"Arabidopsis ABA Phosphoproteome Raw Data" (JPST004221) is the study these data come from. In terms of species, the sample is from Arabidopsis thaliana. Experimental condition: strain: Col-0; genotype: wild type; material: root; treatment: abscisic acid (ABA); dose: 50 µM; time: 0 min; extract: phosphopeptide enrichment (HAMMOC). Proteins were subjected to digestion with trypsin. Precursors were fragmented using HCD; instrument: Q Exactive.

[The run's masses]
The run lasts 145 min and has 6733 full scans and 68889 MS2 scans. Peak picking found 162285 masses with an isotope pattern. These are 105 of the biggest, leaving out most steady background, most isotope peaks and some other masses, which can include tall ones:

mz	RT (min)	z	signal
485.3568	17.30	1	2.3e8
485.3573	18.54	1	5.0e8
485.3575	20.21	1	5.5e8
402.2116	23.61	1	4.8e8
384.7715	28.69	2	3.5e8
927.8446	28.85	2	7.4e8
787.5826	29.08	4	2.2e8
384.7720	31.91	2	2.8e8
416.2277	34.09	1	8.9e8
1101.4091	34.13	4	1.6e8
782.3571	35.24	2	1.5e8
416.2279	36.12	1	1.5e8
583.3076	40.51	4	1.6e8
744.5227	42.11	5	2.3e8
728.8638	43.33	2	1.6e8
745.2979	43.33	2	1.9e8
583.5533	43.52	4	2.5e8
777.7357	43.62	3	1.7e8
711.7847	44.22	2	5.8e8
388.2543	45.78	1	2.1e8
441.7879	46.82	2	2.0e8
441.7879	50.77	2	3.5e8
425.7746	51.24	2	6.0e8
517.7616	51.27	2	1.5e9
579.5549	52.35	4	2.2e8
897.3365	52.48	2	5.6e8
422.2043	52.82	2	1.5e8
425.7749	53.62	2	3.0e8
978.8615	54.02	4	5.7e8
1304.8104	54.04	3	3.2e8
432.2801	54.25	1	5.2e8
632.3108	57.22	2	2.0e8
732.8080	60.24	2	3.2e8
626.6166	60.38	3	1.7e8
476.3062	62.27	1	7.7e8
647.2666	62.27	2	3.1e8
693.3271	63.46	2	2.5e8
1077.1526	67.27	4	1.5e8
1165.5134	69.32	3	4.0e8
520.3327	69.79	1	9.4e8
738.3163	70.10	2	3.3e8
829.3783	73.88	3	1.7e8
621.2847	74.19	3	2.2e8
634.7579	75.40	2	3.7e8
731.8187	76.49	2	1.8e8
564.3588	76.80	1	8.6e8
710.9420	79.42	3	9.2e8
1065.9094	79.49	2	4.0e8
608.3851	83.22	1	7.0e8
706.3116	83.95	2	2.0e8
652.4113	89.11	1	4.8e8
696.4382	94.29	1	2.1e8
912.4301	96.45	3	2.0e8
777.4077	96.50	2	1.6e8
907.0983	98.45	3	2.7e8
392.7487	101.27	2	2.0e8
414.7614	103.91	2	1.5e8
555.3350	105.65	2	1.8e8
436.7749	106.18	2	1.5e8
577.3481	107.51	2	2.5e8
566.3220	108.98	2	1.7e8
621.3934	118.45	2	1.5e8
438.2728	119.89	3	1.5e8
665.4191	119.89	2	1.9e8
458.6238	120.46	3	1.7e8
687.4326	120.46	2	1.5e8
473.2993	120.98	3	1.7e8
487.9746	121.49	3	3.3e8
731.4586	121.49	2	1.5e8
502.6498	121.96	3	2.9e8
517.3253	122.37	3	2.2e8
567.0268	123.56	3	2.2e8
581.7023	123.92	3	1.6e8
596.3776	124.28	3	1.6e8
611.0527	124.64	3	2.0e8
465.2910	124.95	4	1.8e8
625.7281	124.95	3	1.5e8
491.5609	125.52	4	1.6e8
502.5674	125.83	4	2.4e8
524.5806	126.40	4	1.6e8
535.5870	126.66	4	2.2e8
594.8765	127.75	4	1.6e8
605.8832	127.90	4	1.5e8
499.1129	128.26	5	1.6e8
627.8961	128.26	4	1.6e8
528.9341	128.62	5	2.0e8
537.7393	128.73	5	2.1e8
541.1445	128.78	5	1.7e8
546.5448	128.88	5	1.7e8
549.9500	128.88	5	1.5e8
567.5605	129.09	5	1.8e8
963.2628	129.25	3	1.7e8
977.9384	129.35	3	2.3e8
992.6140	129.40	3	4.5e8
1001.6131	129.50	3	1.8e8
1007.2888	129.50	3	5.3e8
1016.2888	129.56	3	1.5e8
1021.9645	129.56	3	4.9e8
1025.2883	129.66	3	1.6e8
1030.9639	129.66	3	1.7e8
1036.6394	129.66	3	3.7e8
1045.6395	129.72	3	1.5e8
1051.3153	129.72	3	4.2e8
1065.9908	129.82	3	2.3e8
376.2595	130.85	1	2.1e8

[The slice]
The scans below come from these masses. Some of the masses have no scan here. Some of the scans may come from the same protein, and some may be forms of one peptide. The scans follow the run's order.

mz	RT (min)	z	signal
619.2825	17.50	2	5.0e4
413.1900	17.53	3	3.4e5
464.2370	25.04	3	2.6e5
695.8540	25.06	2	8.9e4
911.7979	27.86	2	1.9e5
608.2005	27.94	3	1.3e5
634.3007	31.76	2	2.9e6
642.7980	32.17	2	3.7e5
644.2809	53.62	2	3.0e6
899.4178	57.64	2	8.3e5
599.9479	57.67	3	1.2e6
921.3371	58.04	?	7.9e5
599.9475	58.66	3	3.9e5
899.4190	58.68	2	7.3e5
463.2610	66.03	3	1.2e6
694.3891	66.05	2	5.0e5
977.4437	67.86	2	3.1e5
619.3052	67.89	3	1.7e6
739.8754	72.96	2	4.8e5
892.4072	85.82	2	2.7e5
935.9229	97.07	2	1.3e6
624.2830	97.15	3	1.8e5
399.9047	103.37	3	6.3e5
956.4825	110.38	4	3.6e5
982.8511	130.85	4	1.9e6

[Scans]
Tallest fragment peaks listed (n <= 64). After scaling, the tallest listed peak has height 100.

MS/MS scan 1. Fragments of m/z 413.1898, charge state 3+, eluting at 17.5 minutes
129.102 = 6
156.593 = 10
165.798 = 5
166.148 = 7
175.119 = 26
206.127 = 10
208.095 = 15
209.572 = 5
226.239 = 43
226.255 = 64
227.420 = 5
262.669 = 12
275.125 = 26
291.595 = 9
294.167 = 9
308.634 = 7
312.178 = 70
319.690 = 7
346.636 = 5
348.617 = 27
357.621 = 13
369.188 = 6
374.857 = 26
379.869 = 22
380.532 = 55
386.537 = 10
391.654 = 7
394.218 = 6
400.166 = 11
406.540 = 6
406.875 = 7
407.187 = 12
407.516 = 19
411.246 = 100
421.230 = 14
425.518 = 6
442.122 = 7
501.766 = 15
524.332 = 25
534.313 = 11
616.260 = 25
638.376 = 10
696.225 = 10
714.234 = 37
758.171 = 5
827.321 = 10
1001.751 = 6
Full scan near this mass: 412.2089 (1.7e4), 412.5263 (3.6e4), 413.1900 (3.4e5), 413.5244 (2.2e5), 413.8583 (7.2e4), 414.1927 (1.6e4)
Assignment: HHS(ph)ASNIVHR
Conf.: 0.99
Peak annotations: 175.119 y1, 312.178 y2, 156.593 y2^2+, 411.246 y3, 206.127 y3^2+, 524.332 y4, 262.669 y4^2+, 638.376 y5, 319.690 y5^2+, 275.125 b2, 442.122 b3, 714.234 b6, 357.621 b6^2+, 827.321 b7, 294.167 y2-H2O, 394.218 y3-NH3, 501.766 y9-H3PO4^2+, 208.095 b4-H3PO4^2+, 291.595 b5-H2O^2+, 616.260 b6-H3PO4, 696.225 b6-H2O, 308.634 b6-H3PO4^2+, 348.617 b6-H2O^2+, 380.532 prec-H3PO4^3+, 407.187 prec-H2O^3+, 407.516 prec-NH3^3+

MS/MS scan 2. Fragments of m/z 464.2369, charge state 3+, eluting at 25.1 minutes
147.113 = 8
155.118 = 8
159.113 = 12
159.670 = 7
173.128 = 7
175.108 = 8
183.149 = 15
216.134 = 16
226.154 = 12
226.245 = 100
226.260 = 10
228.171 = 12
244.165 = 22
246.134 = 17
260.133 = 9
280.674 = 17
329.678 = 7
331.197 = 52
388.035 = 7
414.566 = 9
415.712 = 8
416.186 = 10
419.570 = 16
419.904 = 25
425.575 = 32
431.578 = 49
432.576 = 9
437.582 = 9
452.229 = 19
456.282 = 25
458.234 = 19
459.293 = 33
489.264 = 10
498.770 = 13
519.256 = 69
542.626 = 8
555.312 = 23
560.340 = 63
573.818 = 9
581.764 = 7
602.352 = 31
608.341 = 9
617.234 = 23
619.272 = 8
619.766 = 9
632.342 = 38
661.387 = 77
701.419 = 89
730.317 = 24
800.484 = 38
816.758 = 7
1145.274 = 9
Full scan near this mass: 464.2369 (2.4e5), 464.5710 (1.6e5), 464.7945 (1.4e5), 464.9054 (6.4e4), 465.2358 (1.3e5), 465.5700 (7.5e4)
Assignment: KSYS(ph)ALTTSKPK
Conf.: 0.90
Other candidates: KS(ph)YSALTTSKPK, probability 0.10
These differ only in where the modification sits.
Peak annotations (first sequence): 147.113 y1, 244.165 y2, 459.293 y4, 560.340 y5, 280.674 y5^2+, 661.387 y6, 331.197 y6^2+, 216.134 b2, 617.234 b5, 730.317 b6, 416.186 b7^2+, 226.154 y2-H2O, 519.256 b5-H3PO4, 260.133 b5-H3PO4^2+, 632.342 b6-H3PO4, 431.578 prec-H3PO4^3+, 458.234 prec-H2O^3+
Likely co-fragmented peptide: KVVISAPSK [z=2] - 228.171 b2, 489.264 y5, 602.352 y6, 701.419 y7, 800.484 y8

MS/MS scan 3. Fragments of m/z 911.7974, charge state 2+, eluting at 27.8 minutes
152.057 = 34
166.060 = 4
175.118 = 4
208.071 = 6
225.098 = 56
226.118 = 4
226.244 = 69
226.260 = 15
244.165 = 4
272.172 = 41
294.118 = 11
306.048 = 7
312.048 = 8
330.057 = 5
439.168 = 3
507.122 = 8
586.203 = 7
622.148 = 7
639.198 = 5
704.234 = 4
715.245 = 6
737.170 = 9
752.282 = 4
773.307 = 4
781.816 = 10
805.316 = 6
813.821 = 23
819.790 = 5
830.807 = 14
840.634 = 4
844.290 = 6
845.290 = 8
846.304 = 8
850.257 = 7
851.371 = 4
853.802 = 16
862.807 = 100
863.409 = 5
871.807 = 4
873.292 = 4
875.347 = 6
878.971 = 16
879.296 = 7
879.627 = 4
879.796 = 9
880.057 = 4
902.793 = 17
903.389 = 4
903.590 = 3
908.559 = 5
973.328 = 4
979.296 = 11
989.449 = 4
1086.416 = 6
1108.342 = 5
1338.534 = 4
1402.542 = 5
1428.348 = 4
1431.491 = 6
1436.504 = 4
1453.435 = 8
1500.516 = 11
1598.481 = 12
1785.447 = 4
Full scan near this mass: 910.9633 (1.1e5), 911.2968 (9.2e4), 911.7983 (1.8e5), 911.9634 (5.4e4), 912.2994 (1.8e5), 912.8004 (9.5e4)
Assignment: SHS(ph)DDDLEEEM(ox)S(ph)PR
Conf.: 0.99
Peak annotations: 175.118 y1, 272.172 y2, 439.168 y3, 586.203 y4, 715.245 y5, 844.290 y6, 973.328 y7, 1086.416 y8, 1431.491 y11, 1598.481 y12, 225.098 b2, 507.122 b4, 622.148 b5, 737.170 b6, 850.257 b7, 979.296 b8, 1108.342 b9, 875.347 y7-H3PO4, 1500.516 y12-H3PO4, 294.118 b3-H3PO4, 639.198 b6-H3PO4, 752.282 b7-H3PO4, 1453.435 b12-H3PO4, 862.807 prec-H3PO4^2+, 879.796 prec-CH4SO^2+, 902.793 prec-H2O^2+

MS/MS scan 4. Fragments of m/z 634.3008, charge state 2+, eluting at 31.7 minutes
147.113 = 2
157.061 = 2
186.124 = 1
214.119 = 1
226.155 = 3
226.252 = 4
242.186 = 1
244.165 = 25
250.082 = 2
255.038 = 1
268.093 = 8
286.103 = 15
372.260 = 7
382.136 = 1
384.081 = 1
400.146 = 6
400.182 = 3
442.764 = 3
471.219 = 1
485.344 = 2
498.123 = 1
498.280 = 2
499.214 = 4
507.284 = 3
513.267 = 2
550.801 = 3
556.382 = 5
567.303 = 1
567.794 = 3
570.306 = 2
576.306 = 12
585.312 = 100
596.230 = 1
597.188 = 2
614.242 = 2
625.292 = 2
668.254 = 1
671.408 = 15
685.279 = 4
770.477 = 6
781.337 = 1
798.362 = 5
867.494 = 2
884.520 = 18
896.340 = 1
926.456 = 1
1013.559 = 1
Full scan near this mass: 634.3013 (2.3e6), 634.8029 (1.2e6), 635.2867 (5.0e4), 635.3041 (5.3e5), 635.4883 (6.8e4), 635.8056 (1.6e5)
Assignment: S(ph)SENVDALKPK
Conf.: 0.90
Other candidates: SS(ph)ENVDALKPK, probability 0.05
These differ only in where the modification sits.
Peak annotations (first sequence): 147.113 y1, 244.165 y2, 372.260 y3, 485.344 y4, 556.382 y5, 671.408 y6, 770.477 y7, 884.520 y8, 442.764 y8^2+, 1013.559 y9, 507.284 y9^2+, 550.801 y10^2+, 255.038 b2, 384.081 b3, 498.123 b4, 597.188 b5, 896.340 b8, 226.155 y2-H2O, 867.494 y8-NH3, 498.280 y9-H2O^2+, 157.061 b2-H3PO4, 286.103 b3-H3PO4, 400.146 b4-H3PO4, 499.214 b5-H3PO4, 614.242 b6-H3PO4, 685.279 b7-H3PO4, 798.362 b8-H3PO4, 926.456 b9-H3PO4, 585.312 prec-H3PO4^2+, 625.292 prec-H2O^2+, 186.124 internal NV-CO, 214.119 internal NV, 242.186 internal LK, 400.182 internal NVDA

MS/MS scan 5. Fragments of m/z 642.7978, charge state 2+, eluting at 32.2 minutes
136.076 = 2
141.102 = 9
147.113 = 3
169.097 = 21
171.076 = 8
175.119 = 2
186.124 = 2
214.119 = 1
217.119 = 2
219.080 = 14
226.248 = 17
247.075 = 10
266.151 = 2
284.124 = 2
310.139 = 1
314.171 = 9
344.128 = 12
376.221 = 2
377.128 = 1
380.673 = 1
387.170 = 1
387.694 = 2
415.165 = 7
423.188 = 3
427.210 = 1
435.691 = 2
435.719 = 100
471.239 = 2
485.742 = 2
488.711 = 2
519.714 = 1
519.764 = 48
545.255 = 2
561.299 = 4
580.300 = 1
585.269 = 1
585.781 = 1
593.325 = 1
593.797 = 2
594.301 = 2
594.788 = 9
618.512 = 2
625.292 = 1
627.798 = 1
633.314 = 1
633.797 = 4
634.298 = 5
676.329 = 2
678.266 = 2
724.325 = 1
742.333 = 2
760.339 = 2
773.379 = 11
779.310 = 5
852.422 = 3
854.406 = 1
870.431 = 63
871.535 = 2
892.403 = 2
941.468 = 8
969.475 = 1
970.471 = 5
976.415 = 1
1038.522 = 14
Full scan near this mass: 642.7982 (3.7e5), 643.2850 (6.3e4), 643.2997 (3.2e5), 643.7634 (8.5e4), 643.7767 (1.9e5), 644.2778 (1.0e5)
Assignment: DMPAPPDGQTQK
Conf.: 0.99
Peak annotations: 147.113 y1, 376.221 y3, 561.299 y5, 676.329 y6, 773.379 y7, 870.431 y8, 435.719 y8^2+, 941.468 y9, 471.239 y9^2+, 1038.522 y10, 519.764 y10^2+, 247.075 b2, 344.128 b3, 415.165 b4, 852.422 y8-H2O, 427.210 y8-NH3^2+, 219.080 a2, 387.170 a4, 633.797 prec-H2O^2+, 141.102 internal PA-CO, 169.097 internal PA, 266.151 internal PAP, 310.139 internal PPD, 634.298 prec-H2O^2+ M+1

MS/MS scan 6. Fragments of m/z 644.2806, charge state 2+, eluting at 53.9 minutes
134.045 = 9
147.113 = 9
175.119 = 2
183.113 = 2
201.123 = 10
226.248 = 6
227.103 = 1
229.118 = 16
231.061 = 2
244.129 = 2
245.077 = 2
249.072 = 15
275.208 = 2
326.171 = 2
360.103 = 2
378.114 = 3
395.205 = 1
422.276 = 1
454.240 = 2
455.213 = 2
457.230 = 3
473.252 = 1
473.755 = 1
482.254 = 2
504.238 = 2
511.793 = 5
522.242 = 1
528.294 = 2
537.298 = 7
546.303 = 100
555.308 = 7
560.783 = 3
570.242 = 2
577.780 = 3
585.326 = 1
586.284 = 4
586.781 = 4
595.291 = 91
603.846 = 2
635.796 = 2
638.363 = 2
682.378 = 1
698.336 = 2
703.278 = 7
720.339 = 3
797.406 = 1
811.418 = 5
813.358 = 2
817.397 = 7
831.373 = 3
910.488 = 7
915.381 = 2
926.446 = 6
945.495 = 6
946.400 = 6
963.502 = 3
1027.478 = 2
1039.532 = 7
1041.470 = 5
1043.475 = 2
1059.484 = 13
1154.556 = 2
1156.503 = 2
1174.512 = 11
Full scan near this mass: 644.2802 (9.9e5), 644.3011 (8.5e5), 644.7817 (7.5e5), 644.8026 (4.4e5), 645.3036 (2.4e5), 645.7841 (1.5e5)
Assignment: unidentified

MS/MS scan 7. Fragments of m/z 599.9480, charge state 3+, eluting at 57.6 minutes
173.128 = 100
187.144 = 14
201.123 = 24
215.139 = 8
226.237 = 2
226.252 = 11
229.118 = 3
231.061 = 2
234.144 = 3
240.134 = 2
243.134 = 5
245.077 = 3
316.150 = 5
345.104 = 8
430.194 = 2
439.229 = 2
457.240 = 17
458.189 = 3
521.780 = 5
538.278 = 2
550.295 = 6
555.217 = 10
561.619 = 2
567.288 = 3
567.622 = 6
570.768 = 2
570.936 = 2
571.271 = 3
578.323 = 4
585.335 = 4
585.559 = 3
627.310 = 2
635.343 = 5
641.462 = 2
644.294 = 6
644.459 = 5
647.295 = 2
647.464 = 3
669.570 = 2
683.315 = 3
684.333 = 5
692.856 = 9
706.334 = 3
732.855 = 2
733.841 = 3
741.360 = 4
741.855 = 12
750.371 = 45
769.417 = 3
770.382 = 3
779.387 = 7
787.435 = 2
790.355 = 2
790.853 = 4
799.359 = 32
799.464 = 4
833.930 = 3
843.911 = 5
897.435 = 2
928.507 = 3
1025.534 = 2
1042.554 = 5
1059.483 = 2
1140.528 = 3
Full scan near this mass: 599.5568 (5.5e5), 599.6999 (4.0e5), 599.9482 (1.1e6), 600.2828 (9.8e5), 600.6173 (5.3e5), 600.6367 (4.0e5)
Assignment: SLDDNLNETLKPGS(ph)SK
Conf.: 0.85
Other candidates: SLDDNLNETLKPGSS(ph)K, probability 0.15
These differ only in where the modification sits.
Peak annotations (first sequence): 234.144 y2, 555.217 y5, 683.315 y6, 897.435 y8, 1140.528 y10, 570.768 y10^2+, 627.310 y11^2+, 684.333 y12^2+, 799.359 y14^2+, 570.936 y15^3+, 201.123 b2, 316.150 b3, 457.240 y5-H3PO4, 585.335 y6-H3PO4, 799.464 y8-H3PO4, 928.507 y9-H3PO4, 1042.554 y10-H3PO4, 521.780 y10-H3PO4^2+, 578.323 y11-H3PO4^2+, 635.343 y12-H3PO4^2+, 692.856 y13-H3PO4^2+, 750.371 y14-H3PO4^2+, 790.355 y14-H2O^2+, 790.853 y14-NH3^2+, 173.128 a2, 567.288 prec-H3PO4^3+, 187.144 internal TL-CO, 215.139 internal TL, 229.118 internal LD, 231.061 internal DD, 345.104 internal DDN, 458.189 internal LDDN, 567.622 prec-H3PO4^3+ M+1, 571.271 y15^3+ M+1

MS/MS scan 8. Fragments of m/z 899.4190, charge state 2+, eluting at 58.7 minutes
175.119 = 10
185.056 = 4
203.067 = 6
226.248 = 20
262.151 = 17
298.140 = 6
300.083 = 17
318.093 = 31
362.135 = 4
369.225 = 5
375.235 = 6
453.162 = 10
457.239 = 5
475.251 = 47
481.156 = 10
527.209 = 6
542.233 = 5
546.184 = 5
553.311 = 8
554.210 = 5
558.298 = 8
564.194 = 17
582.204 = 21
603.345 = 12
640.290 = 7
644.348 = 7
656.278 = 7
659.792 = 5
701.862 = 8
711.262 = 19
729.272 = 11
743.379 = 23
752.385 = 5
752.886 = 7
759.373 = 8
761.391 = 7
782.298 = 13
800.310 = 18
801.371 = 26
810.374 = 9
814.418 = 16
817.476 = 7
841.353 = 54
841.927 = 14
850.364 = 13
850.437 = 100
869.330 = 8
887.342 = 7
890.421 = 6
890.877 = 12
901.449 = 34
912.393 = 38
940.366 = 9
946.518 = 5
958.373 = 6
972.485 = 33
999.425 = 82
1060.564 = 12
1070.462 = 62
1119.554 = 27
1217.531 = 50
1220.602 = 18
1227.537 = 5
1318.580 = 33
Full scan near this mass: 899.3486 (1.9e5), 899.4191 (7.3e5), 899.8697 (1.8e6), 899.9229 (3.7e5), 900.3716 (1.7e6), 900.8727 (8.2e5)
Assignment: S(ph)LDDNLNETLKPGSSK
Conf.: 0.99
Peak annotations: 475.251 y5, 603.345 y6, 817.476 y8, 946.518 y9, 1060.564 y10, 644.348 y12^2+, 701.862 y13^2+, 759.373 y14^2+, 457.239 y5-H2O, 298.140 b3-H3PO4, 527.209 b5-H3PO4, 640.290 b6-H3PO4

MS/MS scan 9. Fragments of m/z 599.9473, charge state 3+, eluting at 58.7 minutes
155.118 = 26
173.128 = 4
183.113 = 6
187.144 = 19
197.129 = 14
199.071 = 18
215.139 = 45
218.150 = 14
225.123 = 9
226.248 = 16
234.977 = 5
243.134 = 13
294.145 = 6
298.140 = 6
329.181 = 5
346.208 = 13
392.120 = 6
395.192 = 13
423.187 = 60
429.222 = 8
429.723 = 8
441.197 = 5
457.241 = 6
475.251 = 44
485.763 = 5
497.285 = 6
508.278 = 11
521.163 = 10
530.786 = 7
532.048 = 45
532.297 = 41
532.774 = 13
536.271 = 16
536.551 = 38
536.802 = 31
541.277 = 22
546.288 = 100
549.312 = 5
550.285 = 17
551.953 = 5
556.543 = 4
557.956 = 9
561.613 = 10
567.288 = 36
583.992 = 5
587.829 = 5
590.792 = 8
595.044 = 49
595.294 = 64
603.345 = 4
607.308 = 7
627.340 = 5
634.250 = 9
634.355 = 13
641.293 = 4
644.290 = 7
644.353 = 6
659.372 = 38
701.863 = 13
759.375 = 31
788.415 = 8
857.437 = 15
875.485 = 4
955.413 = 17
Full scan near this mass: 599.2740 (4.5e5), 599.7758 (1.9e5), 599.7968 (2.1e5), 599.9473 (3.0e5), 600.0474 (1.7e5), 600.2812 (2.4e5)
Same neutral mass as scan 8, in a different charge state and at about the same time. Shared peaks include that scan's y5, y6, y12^2+, y13^2+ and y14^2+.
Assignment: S(ph)LDDNLNETLKPGSSK
Conf.: 0.90
Peak annotations: 475.251 y5, 603.345 y6, 530.786 y10^2+, 644.353 y12^2+, 701.863 y13^2+, 759.375 y14^2+, 457.241 y5-H2O, 183.113 b2-H3PO4, 298.140 b3-H3PO4, 567.288 prec-H3PO4^3+

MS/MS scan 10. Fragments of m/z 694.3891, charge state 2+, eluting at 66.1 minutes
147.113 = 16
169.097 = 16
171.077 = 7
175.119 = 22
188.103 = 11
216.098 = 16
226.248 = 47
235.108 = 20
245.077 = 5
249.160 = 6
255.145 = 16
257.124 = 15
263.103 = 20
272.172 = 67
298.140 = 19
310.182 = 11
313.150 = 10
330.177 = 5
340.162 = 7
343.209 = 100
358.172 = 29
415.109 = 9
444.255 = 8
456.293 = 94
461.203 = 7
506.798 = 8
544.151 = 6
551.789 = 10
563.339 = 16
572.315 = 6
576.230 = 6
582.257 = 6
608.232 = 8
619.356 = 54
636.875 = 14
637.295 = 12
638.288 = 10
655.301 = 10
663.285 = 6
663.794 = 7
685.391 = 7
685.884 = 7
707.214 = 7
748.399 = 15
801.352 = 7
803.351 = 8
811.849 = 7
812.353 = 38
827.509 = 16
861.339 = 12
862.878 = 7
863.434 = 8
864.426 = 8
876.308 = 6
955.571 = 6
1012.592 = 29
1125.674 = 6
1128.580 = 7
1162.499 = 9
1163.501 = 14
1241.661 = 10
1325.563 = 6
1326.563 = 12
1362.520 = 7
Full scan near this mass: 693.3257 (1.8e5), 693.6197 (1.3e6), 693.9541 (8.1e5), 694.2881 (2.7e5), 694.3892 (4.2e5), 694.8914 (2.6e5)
Assignment: DFLGQGVRPSALK
Conf.: 0.99
Peak annotations: 147.113 y1, 827.509 y8, 955.571 y9, 1012.592 y10, 506.798 y10^2+, 1125.674 y11, 563.339 y11^2+, 636.875 y12^2+, 263.103 b2, 1128.580 b11, 1241.661 b12, 358.172 b3-H2O, 235.108 a2

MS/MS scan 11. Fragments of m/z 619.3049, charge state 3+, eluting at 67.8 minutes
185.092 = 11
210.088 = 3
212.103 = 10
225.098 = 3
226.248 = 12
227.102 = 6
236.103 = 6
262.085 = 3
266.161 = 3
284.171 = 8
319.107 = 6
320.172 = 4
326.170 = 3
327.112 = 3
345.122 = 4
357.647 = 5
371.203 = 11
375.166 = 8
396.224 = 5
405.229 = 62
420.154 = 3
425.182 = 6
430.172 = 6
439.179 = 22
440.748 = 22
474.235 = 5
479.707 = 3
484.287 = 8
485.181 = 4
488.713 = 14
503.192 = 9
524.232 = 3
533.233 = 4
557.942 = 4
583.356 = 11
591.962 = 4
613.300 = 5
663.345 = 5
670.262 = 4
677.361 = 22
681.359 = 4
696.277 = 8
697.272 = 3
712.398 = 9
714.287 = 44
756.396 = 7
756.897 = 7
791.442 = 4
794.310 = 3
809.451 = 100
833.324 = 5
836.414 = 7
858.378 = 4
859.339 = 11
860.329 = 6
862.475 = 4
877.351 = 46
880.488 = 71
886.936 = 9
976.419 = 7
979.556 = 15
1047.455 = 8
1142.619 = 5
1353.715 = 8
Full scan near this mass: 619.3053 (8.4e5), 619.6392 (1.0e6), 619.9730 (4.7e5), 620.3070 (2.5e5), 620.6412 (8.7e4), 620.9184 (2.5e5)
Assignment: T(-h2o)TC(cam)GTPNYVAPEVLSHK
Conf.: 0.80
Other candidates: TT(-h2o)C(cam)GTPNYVAPEVLSHK, probability 0.10
These differ only in where the modification sits.
Peak annotations (first sequence): 284.171 y2, 371.203 y3, 484.287 y4, 583.356 y5, 712.398 y6, 809.451 y7, 405.229 y7^2+, 880.488 y8, 440.748 y8^2+, 979.556 y9, 1142.619 y10, 1353.715 y12, 677.361 y12^2+, 756.396 y14^2+, 836.414 y15^2+, 557.942 y15^3+, 886.936 y16^2+, 185.092 b2, 345.122 b3, 503.192 b5, 714.287 b7, 877.351 b8, 976.419 b9, 1047.455 b10, 266.161 y2-H2O, 791.442 y7-H2O, 396.224 y7-H2O^2+, 862.475 y8-H2O, 327.112 b3-H2O, 485.181 b5-H2O, 696.277 b7-H2O, 859.339 b8-H2O, 860.329 b8-NH3, 613.300 prec-H2O^3+, 212.103 internal PN, 225.098 internal SH, 227.102 internal PE, 262.085 internal TC(cam), 319.107 internal TC(cam)G, 326.170 internal PEV, 375.166 internal PNY, 420.154 internal TC(cam)GT, 474.235 internal PNYV, 663.345 internal PEVLSH, 756.897 y14^2+ M+1

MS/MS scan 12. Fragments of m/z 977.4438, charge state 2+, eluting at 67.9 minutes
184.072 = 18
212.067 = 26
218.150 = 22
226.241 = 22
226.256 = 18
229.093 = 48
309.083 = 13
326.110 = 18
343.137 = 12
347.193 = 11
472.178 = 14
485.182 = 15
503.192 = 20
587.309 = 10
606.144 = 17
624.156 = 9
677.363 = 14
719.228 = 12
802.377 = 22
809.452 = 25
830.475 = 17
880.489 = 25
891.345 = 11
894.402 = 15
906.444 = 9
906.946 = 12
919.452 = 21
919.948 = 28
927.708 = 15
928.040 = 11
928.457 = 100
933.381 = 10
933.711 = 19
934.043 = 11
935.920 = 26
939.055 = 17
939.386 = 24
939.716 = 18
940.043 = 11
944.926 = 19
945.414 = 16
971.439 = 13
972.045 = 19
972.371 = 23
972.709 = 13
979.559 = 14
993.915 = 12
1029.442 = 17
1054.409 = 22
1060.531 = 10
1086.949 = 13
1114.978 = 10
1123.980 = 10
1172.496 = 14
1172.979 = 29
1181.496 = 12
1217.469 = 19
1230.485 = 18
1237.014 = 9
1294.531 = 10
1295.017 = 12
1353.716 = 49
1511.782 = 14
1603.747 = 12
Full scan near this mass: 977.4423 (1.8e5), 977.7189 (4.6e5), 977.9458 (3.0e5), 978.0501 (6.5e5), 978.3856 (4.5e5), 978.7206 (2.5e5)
Assignment: T(ph)TC(cam)GTPNYVAPEVLSHK
Conf.: 0.80
Other candidates: TT(ph)C(cam)GTPNYVAPEVLSHK, probability 0.10
These differ only in where the modification sits.
Peak annotations (first sequence): 809.452 y7, 880.489 y8, 979.559 y9, 1353.716 y12, 677.363 y12^2+, 1511.782 y14, 503.192 b5-H3PO4, 928.457 prec-H3PO4^2+

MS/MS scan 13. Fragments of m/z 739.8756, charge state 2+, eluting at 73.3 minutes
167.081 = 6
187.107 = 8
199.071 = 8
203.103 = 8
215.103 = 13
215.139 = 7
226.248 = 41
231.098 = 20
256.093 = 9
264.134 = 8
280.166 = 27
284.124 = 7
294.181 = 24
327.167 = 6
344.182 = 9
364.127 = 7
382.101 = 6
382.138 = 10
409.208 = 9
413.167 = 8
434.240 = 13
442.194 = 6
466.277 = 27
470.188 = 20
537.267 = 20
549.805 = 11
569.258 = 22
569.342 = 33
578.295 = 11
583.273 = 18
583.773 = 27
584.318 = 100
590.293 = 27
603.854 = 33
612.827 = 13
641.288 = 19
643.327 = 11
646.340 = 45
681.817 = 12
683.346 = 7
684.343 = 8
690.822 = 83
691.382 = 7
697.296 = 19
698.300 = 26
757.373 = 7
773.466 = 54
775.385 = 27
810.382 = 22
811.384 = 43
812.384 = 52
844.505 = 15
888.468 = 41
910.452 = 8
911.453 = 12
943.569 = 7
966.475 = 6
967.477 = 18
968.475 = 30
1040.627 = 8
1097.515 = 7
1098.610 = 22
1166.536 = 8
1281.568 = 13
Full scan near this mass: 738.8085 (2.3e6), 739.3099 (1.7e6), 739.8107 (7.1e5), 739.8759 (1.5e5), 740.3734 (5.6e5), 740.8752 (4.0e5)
Assignment: SSS(ph)PPVAPPLPPPR
Conf.: 0.90
Other candidates: S(ph)SSPPVAPPLPPPR, probability 0.05
These differ only in where the modification sits.
Peak annotations (first sequence): 466.277 y4, 773.466 y7, 844.505 y8, 943.569 y9, 1040.627 y10, 569.342 y11^2+, 603.854 y12-H3PO4^2+, 537.267 b6-H3PO4

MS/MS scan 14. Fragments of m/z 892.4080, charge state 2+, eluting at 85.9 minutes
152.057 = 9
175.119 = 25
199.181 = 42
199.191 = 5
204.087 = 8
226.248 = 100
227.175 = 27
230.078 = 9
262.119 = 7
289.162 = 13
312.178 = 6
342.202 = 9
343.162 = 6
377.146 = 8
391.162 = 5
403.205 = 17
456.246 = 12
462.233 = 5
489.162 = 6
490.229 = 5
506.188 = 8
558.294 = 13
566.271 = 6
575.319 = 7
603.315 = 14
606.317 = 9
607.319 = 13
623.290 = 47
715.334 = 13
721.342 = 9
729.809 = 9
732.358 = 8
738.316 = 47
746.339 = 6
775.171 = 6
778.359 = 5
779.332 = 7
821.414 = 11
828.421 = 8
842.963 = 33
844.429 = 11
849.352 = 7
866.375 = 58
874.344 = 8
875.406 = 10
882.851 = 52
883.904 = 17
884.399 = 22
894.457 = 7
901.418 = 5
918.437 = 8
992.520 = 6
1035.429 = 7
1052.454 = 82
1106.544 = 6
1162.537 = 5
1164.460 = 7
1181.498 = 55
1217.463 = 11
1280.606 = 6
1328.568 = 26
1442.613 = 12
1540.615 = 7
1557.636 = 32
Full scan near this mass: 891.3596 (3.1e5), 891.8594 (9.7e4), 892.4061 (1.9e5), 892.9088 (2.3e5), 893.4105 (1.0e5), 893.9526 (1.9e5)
Assignment: LLDNFEWQDGYNNR
Conf.: 0.99
Peak annotations: 175.119 y1, 289.162 y2, 403.205 y3, 566.271 y4, 623.290 y5, 738.316 y6, 866.375 y7, 1052.454 y8, 1181.498 y9, 1328.568 y10, 1442.613 y11, 1557.636 y12, 227.175 b2, 342.202 b3, 456.246 b4, 603.315 b5, 732.358 b6, 918.437 b7, 849.352 y7-NH3, 1035.429 y8-NH3, 1540.615 y12-NH3, 715.334 b6-NH3, 901.418 b7-NH3, 199.181 a2, 575.319 a5, 230.078 internal DN, 262.119 internal NF, 343.162 internal LDN, 377.146 internal DNF, 391.162 internal NFE, 490.229 internal LDNF, 506.188 internal DNFE

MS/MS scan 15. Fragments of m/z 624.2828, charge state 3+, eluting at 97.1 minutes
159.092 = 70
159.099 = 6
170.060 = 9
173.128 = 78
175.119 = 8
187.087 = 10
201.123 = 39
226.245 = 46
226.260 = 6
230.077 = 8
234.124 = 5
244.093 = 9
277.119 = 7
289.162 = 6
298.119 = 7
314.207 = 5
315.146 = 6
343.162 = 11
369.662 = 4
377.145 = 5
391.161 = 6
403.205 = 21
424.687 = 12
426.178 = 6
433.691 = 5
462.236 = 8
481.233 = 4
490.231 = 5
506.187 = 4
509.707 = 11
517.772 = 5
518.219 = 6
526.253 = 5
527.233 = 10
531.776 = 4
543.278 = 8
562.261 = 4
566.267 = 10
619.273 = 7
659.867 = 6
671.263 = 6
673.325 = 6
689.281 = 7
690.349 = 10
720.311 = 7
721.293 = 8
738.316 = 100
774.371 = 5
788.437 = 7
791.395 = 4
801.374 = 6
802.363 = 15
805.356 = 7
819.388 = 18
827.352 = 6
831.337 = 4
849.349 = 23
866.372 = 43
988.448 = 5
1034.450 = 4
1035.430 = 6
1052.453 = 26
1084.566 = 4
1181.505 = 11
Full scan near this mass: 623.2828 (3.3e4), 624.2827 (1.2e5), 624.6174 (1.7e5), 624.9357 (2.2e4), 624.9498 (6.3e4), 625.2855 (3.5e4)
Relative to scan 14, the neutral mass is about 87.03 Da heavier. The peaks in common include that scan's y1, y2, y3, y4, y6, y7, y8 and y9. Shifted by that mass: that scan's b2 to 314.207 (b3 here), b4 to 543.278 (b5 here), b5 to 690.349 (b6 here), b6 to 819.388 (b7 here).
Assignment: SLLDNFEWQDGYNNR
Conf.: 0.99
Peak annotations: 175.119 y1, 289.162 y2, 403.205 y3, 566.267 y4, 738.316 y6, 369.662 y6^2+, 866.372 y7, 433.691 y7^2+, 1052.453 y8, 1181.505 y9, 201.123 b2, 314.207 b3, 543.278 b5, 690.349 b6, 819.388 b7, 720.311 y6-H2O, 721.293 y6-NH3, 849.349 y7-NH3, 424.687 y7-H2O^2+, 1034.450 y8-H2O, 1035.430 y8-NH3, 518.219 y8-NH3^2+, 827.352 y13-NH3^2+, 526.253 b5-NH3, 673.325 b6-NH3, 801.374 b7-H2O, 802.363 b7-NH3, 988.448 b8-NH3, 173.128 a2, 791.395 a7, 230.077 internal DN, 244.093 internal QD, 277.119 internal FE, 315.146 internal WQ, 343.162 internal LDN, 377.145 internal DNF, 391.161 internal NFE, 490.231 internal LDNF, 506.187 internal DNFE, 159.092 W immonium

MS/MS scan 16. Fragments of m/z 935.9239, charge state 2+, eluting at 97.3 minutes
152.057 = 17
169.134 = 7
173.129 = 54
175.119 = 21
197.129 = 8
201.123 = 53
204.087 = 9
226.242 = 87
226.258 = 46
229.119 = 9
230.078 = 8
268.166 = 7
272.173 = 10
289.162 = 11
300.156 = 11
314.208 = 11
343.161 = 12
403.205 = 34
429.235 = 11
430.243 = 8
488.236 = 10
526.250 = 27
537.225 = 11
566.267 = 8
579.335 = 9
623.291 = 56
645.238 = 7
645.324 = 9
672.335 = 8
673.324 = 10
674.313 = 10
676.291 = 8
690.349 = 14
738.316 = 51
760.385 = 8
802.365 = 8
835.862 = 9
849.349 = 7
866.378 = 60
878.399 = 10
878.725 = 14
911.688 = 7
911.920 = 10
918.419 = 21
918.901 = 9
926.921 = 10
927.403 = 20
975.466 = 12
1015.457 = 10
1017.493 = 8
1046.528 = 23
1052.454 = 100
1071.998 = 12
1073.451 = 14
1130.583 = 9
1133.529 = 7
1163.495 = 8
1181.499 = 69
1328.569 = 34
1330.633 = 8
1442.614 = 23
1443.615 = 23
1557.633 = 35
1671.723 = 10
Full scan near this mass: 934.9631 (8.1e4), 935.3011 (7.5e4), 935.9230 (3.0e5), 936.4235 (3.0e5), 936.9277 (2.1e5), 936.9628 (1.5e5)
The same neutral mass as scan 15, at another charge and at about the same time. Recurring here: that scan's y1, y2, y3, y4, y6, y7, y8 and y9.
Assignment: SLLDNFEWQDGYNNR
Conf.: 0.99
Peak annotations: 175.119 y1, 289.162 y2, 403.205 y3, 566.267 y4, 623.291 y5, 738.316 y6, 866.378 y7, 1052.454 y8, 1181.499 y9, 1328.569 y10, 1442.614 y11, 1557.633 y12, 835.862 y13^2+, 201.123 b2, 314.208 b3, 429.235 b4, 690.349 b6, 1133.529 b9, 849.349 y7-NH3, 1163.495 y9-H2O, 526.250 b5-NH3, 672.335 b6-H2O, 673.324 b6-NH3, 802.365 b7-NH3, 173.129 a2, 926.921 prec-H2O^2+, 927.403 prec-NH3^2+, 229.119 internal LD, 230.078 internal DN, 343.161 internal LDN, 1443.615 y11 M+1

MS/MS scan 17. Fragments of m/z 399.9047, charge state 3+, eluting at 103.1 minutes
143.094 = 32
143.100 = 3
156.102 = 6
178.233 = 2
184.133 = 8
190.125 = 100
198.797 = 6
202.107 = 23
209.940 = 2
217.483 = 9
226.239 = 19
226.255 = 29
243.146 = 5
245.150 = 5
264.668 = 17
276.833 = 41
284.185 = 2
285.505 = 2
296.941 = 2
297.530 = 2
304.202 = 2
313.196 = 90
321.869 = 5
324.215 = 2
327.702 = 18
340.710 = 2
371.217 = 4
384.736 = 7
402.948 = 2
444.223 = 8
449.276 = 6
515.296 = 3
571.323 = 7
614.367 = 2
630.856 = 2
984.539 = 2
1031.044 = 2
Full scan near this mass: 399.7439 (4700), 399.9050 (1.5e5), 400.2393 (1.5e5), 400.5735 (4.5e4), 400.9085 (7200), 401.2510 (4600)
Assignment: no peptide assigned

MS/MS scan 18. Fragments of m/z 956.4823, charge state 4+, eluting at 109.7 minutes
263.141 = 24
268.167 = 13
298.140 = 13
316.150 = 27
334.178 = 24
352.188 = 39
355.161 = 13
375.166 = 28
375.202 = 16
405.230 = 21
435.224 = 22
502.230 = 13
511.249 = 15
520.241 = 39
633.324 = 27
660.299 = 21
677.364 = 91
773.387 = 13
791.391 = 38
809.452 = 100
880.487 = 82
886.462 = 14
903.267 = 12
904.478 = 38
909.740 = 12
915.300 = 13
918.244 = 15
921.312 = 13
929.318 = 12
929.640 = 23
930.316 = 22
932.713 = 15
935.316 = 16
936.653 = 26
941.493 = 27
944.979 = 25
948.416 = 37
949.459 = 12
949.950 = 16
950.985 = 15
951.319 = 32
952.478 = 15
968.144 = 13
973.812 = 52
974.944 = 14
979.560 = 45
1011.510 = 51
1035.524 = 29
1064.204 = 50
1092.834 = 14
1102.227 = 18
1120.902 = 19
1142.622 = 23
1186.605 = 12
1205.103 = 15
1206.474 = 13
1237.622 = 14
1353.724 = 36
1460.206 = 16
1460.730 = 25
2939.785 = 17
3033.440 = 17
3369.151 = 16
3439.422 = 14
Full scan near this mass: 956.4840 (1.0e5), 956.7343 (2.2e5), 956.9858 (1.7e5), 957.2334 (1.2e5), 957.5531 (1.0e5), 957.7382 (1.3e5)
Assignment: ISDFGLSALPEQGVTILKTTC(cam)GT(ph)PNYVAPEVLSHK
Conf.: 0.25
Other candidates: ISDFGLSALPEQGVTILKTT(ph)C(cam)GTPNYVAPEVLSHK, probability 0.25; ISDFGLSALPEQGVT(ph)ILKTTC(cam)GTPNYVAPEVLSHK, probability 0.20; ISDFGLSALPEQGVTILKT(ph)TC(cam)GTPNYVAPEVLSHK, probability 0.20
These differ only in where the modification sits.
Peak annotations (first sequence): 809.452 y7, 405.230 y7^2+, 880.487 y8, 979.560 y9, 1142.622 y10, 1353.724 y12, 677.364 y12^2+, 1205.103 y21^2+, 1460.206 y26^2+, 973.812 y26^3+, 1011.510 y27^3+, 1064.204 y29^3+, 1120.902 y31^3+, 316.150 b3, 520.241 b5, 633.324 b6, 791.391 b8, 904.478 b9, 298.140 b3-H2O, 502.230 b5-H2O, 773.387 b8-H2O, 886.462 b9-H2O, 1186.605 b23-H3PO4^2+, 263.141 internal YV, 268.167 internal VAP, 334.178 internal YVA, 355.161 internal PEQ, 375.166 internal PNY, 511.249 internal PEQGV

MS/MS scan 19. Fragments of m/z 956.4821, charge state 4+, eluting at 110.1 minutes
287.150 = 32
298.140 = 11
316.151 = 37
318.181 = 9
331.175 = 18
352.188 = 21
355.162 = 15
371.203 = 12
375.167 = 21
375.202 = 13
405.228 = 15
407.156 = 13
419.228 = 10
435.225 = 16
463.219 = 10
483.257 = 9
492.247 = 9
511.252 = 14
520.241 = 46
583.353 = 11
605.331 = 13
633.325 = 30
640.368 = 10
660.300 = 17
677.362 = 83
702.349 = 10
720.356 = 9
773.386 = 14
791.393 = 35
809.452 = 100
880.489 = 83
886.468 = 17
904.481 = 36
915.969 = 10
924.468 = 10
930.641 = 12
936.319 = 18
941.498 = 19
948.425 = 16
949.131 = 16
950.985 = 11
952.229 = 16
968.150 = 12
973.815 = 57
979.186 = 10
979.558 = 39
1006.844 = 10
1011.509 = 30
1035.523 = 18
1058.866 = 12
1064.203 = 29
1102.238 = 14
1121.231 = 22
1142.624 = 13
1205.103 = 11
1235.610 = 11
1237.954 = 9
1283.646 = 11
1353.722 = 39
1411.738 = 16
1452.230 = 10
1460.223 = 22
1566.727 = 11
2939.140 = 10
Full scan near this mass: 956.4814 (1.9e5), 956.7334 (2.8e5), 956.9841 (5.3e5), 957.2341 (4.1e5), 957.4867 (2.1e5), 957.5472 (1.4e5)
Assignment: ISDFGLSALPEQGVTILKTTC(cam)GT(ph)PNYVAPEVLSHK
Conf.: 0.30
Other candidates: ISDFGLSALPEQGVT(ph)ILKTTC(cam)GTPNYVAPEVLSHK, probability 0.25; ISDFGLSALPEQGVTILKTT(ph)C(cam)GTPNYVAPEVLSHK, probability 0.20; ISDFGLSALPEQGVTILKT(ph)TC(cam)GTPNYVAPEVLSHK, probability 0.15
These differ only in where the modification sits.
Peak annotations (first sequence): 371.203 y3, 583.353 y5, 809.452 y7, 405.228 y7^2+, 880.489 y8, 979.558 y9, 1142.624 y10, 1353.722 y12, 677.362 y12^2+, 1205.103 y21^2+, 1460.223 y26^2+, 973.815 y26^3+, 1011.509 y27^3+, 1064.203 y29^3+, 316.151 b3, 463.219 b4, 520.241 b5, 633.325 b6, 720.356 b7, 791.393 b8, 904.481 b9, 1235.610 b23^2+, 298.140 b3-H2O, 702.349 b7-H2O, 773.386 b8-H2O, 886.468 b9-H2O, 435.225 a4, 492.247 a5, 605.331 a6, 952.229 prec-NH3^4+, 318.181 internal FGL, 355.162 internal PEQ, 375.167 internal PNY, 407.156 internal SDFG, 511.252 internal PEQGV

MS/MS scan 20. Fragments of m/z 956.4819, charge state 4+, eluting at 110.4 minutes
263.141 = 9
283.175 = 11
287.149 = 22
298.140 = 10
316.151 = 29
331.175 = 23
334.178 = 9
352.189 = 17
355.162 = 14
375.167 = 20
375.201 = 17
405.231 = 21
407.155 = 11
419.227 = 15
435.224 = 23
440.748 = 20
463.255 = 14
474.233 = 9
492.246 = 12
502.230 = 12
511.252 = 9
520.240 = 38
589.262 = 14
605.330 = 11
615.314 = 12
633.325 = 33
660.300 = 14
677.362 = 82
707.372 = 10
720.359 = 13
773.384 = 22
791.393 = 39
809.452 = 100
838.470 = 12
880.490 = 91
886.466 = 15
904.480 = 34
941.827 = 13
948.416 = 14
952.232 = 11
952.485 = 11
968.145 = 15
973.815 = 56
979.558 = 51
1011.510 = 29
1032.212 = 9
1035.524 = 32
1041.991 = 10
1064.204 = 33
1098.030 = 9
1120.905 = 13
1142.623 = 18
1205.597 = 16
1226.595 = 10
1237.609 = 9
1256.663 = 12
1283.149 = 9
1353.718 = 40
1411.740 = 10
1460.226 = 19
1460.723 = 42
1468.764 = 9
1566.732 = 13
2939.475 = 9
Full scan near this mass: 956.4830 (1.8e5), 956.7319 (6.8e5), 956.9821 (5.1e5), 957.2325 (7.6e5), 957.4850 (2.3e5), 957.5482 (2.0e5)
Assignment: ISDFGLSALPEQGVTILKTTC(cam)GT(ph)PNYVAPEVLSHK
Conf.: 0.40
Other candidates: ISDFGLSALPEQGVTILKTT(ph)C(cam)GTPNYVAPEVLSHK, probability 0.25; ISDFGLSALPEQGVTILKT(ph)TC(cam)GTPNYVAPEVLSHK, probability 0.20; ISDFGLSALPEQGVT(ph)ILKTTC(cam)GTPNYVAPEVLSHK, probability 0.05
These differ only in where the modification sits.
Peak annotations (first sequence): 809.452 y7, 405.231 y7^2+, 880.490 y8, 440.748 y8^2+, 979.558 y9, 1142.623 y10, 1256.663 y11, 1353.718 y12, 677.362 y12^2+, 1098.030 y19^2+, 1283.149 y23^2+, 1460.226 y26^2+, 973.815 y26^3+, 1011.510 y27^3+, 1064.204 y29^3+, 1120.905 y31^3+, 316.151 b3, 520.240 b5, 633.325 b6, 720.359 b7, 791.393 b8, 904.480 b9, 283.175 y5-H2O^2+, 298.140 b3-H2O, 502.230 b5-H2O, 615.314 b6-H2O, 773.384 b8-H2O, 886.466 b9-H2O, 1226.595 b23-H2O^2+, 492.246 a5, 605.330 a6, 952.232 prec-NH3^4+, 263.141 internal YV, 334.178 internal YVA, 355.162 internal PEQ, 375.167 internal PNY, 407.155 internal SDFG, 474.233 internal PNYV, 511.252 internal PEQGV, 952.485 prec-NH3^4+ M+1, 1460.723 y26^2+ M+1

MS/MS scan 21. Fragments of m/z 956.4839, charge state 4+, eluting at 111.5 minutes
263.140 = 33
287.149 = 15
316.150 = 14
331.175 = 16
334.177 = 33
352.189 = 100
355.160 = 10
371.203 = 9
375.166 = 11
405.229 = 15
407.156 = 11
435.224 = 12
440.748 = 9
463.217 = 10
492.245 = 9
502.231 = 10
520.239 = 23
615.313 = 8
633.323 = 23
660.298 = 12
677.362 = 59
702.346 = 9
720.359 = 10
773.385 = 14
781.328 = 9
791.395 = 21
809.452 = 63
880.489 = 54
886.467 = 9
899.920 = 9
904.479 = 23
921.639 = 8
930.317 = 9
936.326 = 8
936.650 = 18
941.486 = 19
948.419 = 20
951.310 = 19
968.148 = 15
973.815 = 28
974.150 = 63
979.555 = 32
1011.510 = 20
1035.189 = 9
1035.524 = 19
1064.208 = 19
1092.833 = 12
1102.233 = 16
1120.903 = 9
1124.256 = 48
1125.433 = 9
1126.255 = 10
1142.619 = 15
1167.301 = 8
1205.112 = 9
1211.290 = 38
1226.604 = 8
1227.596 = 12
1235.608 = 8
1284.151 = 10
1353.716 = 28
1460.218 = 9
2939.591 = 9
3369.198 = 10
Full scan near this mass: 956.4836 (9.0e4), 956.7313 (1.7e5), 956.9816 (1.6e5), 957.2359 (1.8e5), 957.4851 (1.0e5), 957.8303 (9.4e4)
Assignment: ISDFGLSALPEQGVTILKTTC(cam)GT(ph)PNYVAPEVLSHK
Conf.: 0.35
Other candidates: ISDFGLSALPEQGVT(ph)ILKTTC(cam)GTPNYVAPEVLSHK, probability 0.25; ISDFGLSALPEQGVTILKTT(ph)C(cam)GTPNYVAPEVLSHK, probability 0.20; ISDFGLSALPEQGVTILKT(ph)TC(cam)GTPNYVAPEVLSHK, probability 0.15
These differ only in where the modification sits.
Peak annotations (first sequence): 371.203 y3, 809.452 y7, 405.229 y7^2+, 880.489 y8, 440.748 y8^2+, 979.555 y9, 1142.619 y10, 1353.716 y12, 677.362 y12^2+, 1460.218 y26^2+, 973.815 y26^3+, 1011.510 y27^3+, 1035.189 y28^3+, 1064.208 y29^3+, 1120.903 y31^3+, 316.150 b3, 463.217 b4, 520.239 b5, 633.323 b6, 720.359 b7, 791.395 b8, 904.479 b9, 1235.608 b23^2+, 502.231 b5-H2O, 615.313 b6-H2O, 702.346 b7-H2O, 773.385 b8-H2O, 886.467 b9-H2O, 1226.604 b23-H2O^2+, 435.224 a4, 492.245 a5, 263.140 internal YV, 334.177 internal YVA, 355.160 internal PEQ, 375.166 internal PNY, 407.156 internal SDFG, 974.150 y26^3+ M+1, 1035.524 y28^3+ M+1

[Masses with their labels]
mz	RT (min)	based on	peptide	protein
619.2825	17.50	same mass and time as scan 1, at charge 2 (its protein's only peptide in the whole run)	HHS(ph)ASNIVHR	Late embryogenesis abundant protein LEA-2 subgroup domain-containing protein (A0A5S9WSU1) (rests on one peptide)
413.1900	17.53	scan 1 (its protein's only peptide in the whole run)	HHS(ph)ASNIVHR	Late embryogenesis abundant protein LEA-2 subgroup domain-containing protein (A0A5S9WSU1) (rests on one peptide)
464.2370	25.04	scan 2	KSYS(ph)ALTTSKPK (site uncertain)	Calmodulin-binding domain-containing protein (A0A654G6U6)
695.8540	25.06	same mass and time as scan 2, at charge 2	KSYS(ph)ALTTSKPK (site uncertain)	Calmodulin-binding domain-containing protein (A0A654G6U6)
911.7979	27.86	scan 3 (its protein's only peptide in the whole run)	SHS(ph)DDDLEEEM(ox)S(ph)PR	KIN7E (rests on one peptide)
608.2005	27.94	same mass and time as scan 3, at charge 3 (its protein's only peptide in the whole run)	SHS(ph)DDDLEEEM(ox)S(ph)PR	KIN7E (rests on one peptide)
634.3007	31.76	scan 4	S(ph)SENVDALKPK (site uncertain)	Calmodulin-binding domain-containing protein (A0A654G6U6)
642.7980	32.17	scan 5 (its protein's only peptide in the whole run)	DMPAPPDGQTQK	OSCA3.1 (rests on one peptide)
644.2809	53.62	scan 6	unknown	-
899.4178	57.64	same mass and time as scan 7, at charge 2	SLDDNLNETLKPGS(ph)SK (site uncertain)	Calmodulin-binding domain-containing protein (A0A654G6U6)
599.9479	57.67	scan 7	SLDDNLNETLKPGS(ph)SK (site uncertain)	Calmodulin-binding domain-containing protein (A0A654G6U6)
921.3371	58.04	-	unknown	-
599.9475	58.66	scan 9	S(ph)LDDNLNETLKPGSSK	Calmodulin-binding domain-containing protein (A0A654G6U6)
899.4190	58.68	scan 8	S(ph)LDDNLNETLKPGSSK	Calmodulin-binding domain-containing protein (A0A654G6U6)
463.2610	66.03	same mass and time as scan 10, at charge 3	DFLGQGVRPSALK	BGLU22
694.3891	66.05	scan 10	DFLGQGVRPSALK	BGLU22
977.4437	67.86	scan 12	T(ph)TC(cam)GTPNYVAPEVLSHK (site uncertain)	CIPK8
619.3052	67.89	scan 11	T(-h2o)TC(cam)GTPNYVAPEVLSHK (site uncertain)	CIPK8
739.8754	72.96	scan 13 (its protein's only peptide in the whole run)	SSS(ph)PPVAPPLPPPR (site uncertain)	AT4g32020/F10N7_170 (O49389) (rests on one peptide)
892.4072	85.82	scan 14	LLDNFEWQDGYNNR	BGLU22
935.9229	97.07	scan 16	SLLDNFEWQDGYNNR	BGLU22
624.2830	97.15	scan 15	SLLDNFEWQDGYNNR	BGLU22
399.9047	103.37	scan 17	unknown	-
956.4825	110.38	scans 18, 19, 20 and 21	ISDFGLSALPEQGVTILKTTC(cam)GT(ph)PNYVAPEVLSHK (site uncertain)	CIPK8
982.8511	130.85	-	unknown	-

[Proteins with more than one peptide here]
- Scans 2, 4, 7, 8 and 9: 3 peptides of Calmodulin-binding domain-containing protein (At5g39380, A0A654G6U6). These scans cover residues 81-96, 172-182 and 186-197 of its 507 residues.
- Scans 10, 14, 15 and 16: 3 peptides of Beta-glucosidase 22 (BGLU22, Q9C8Y9). These scans cover residues 469-483 and 508-520 of its 524 residues.
- Scans 11, 12, 18, 19, 20 and 21: 2 peptides of CBL-interacting serine/threonine-protein kinase 8 (CIPK8, Q9STV4). These scans cover residues 148-182 of its 445 residues.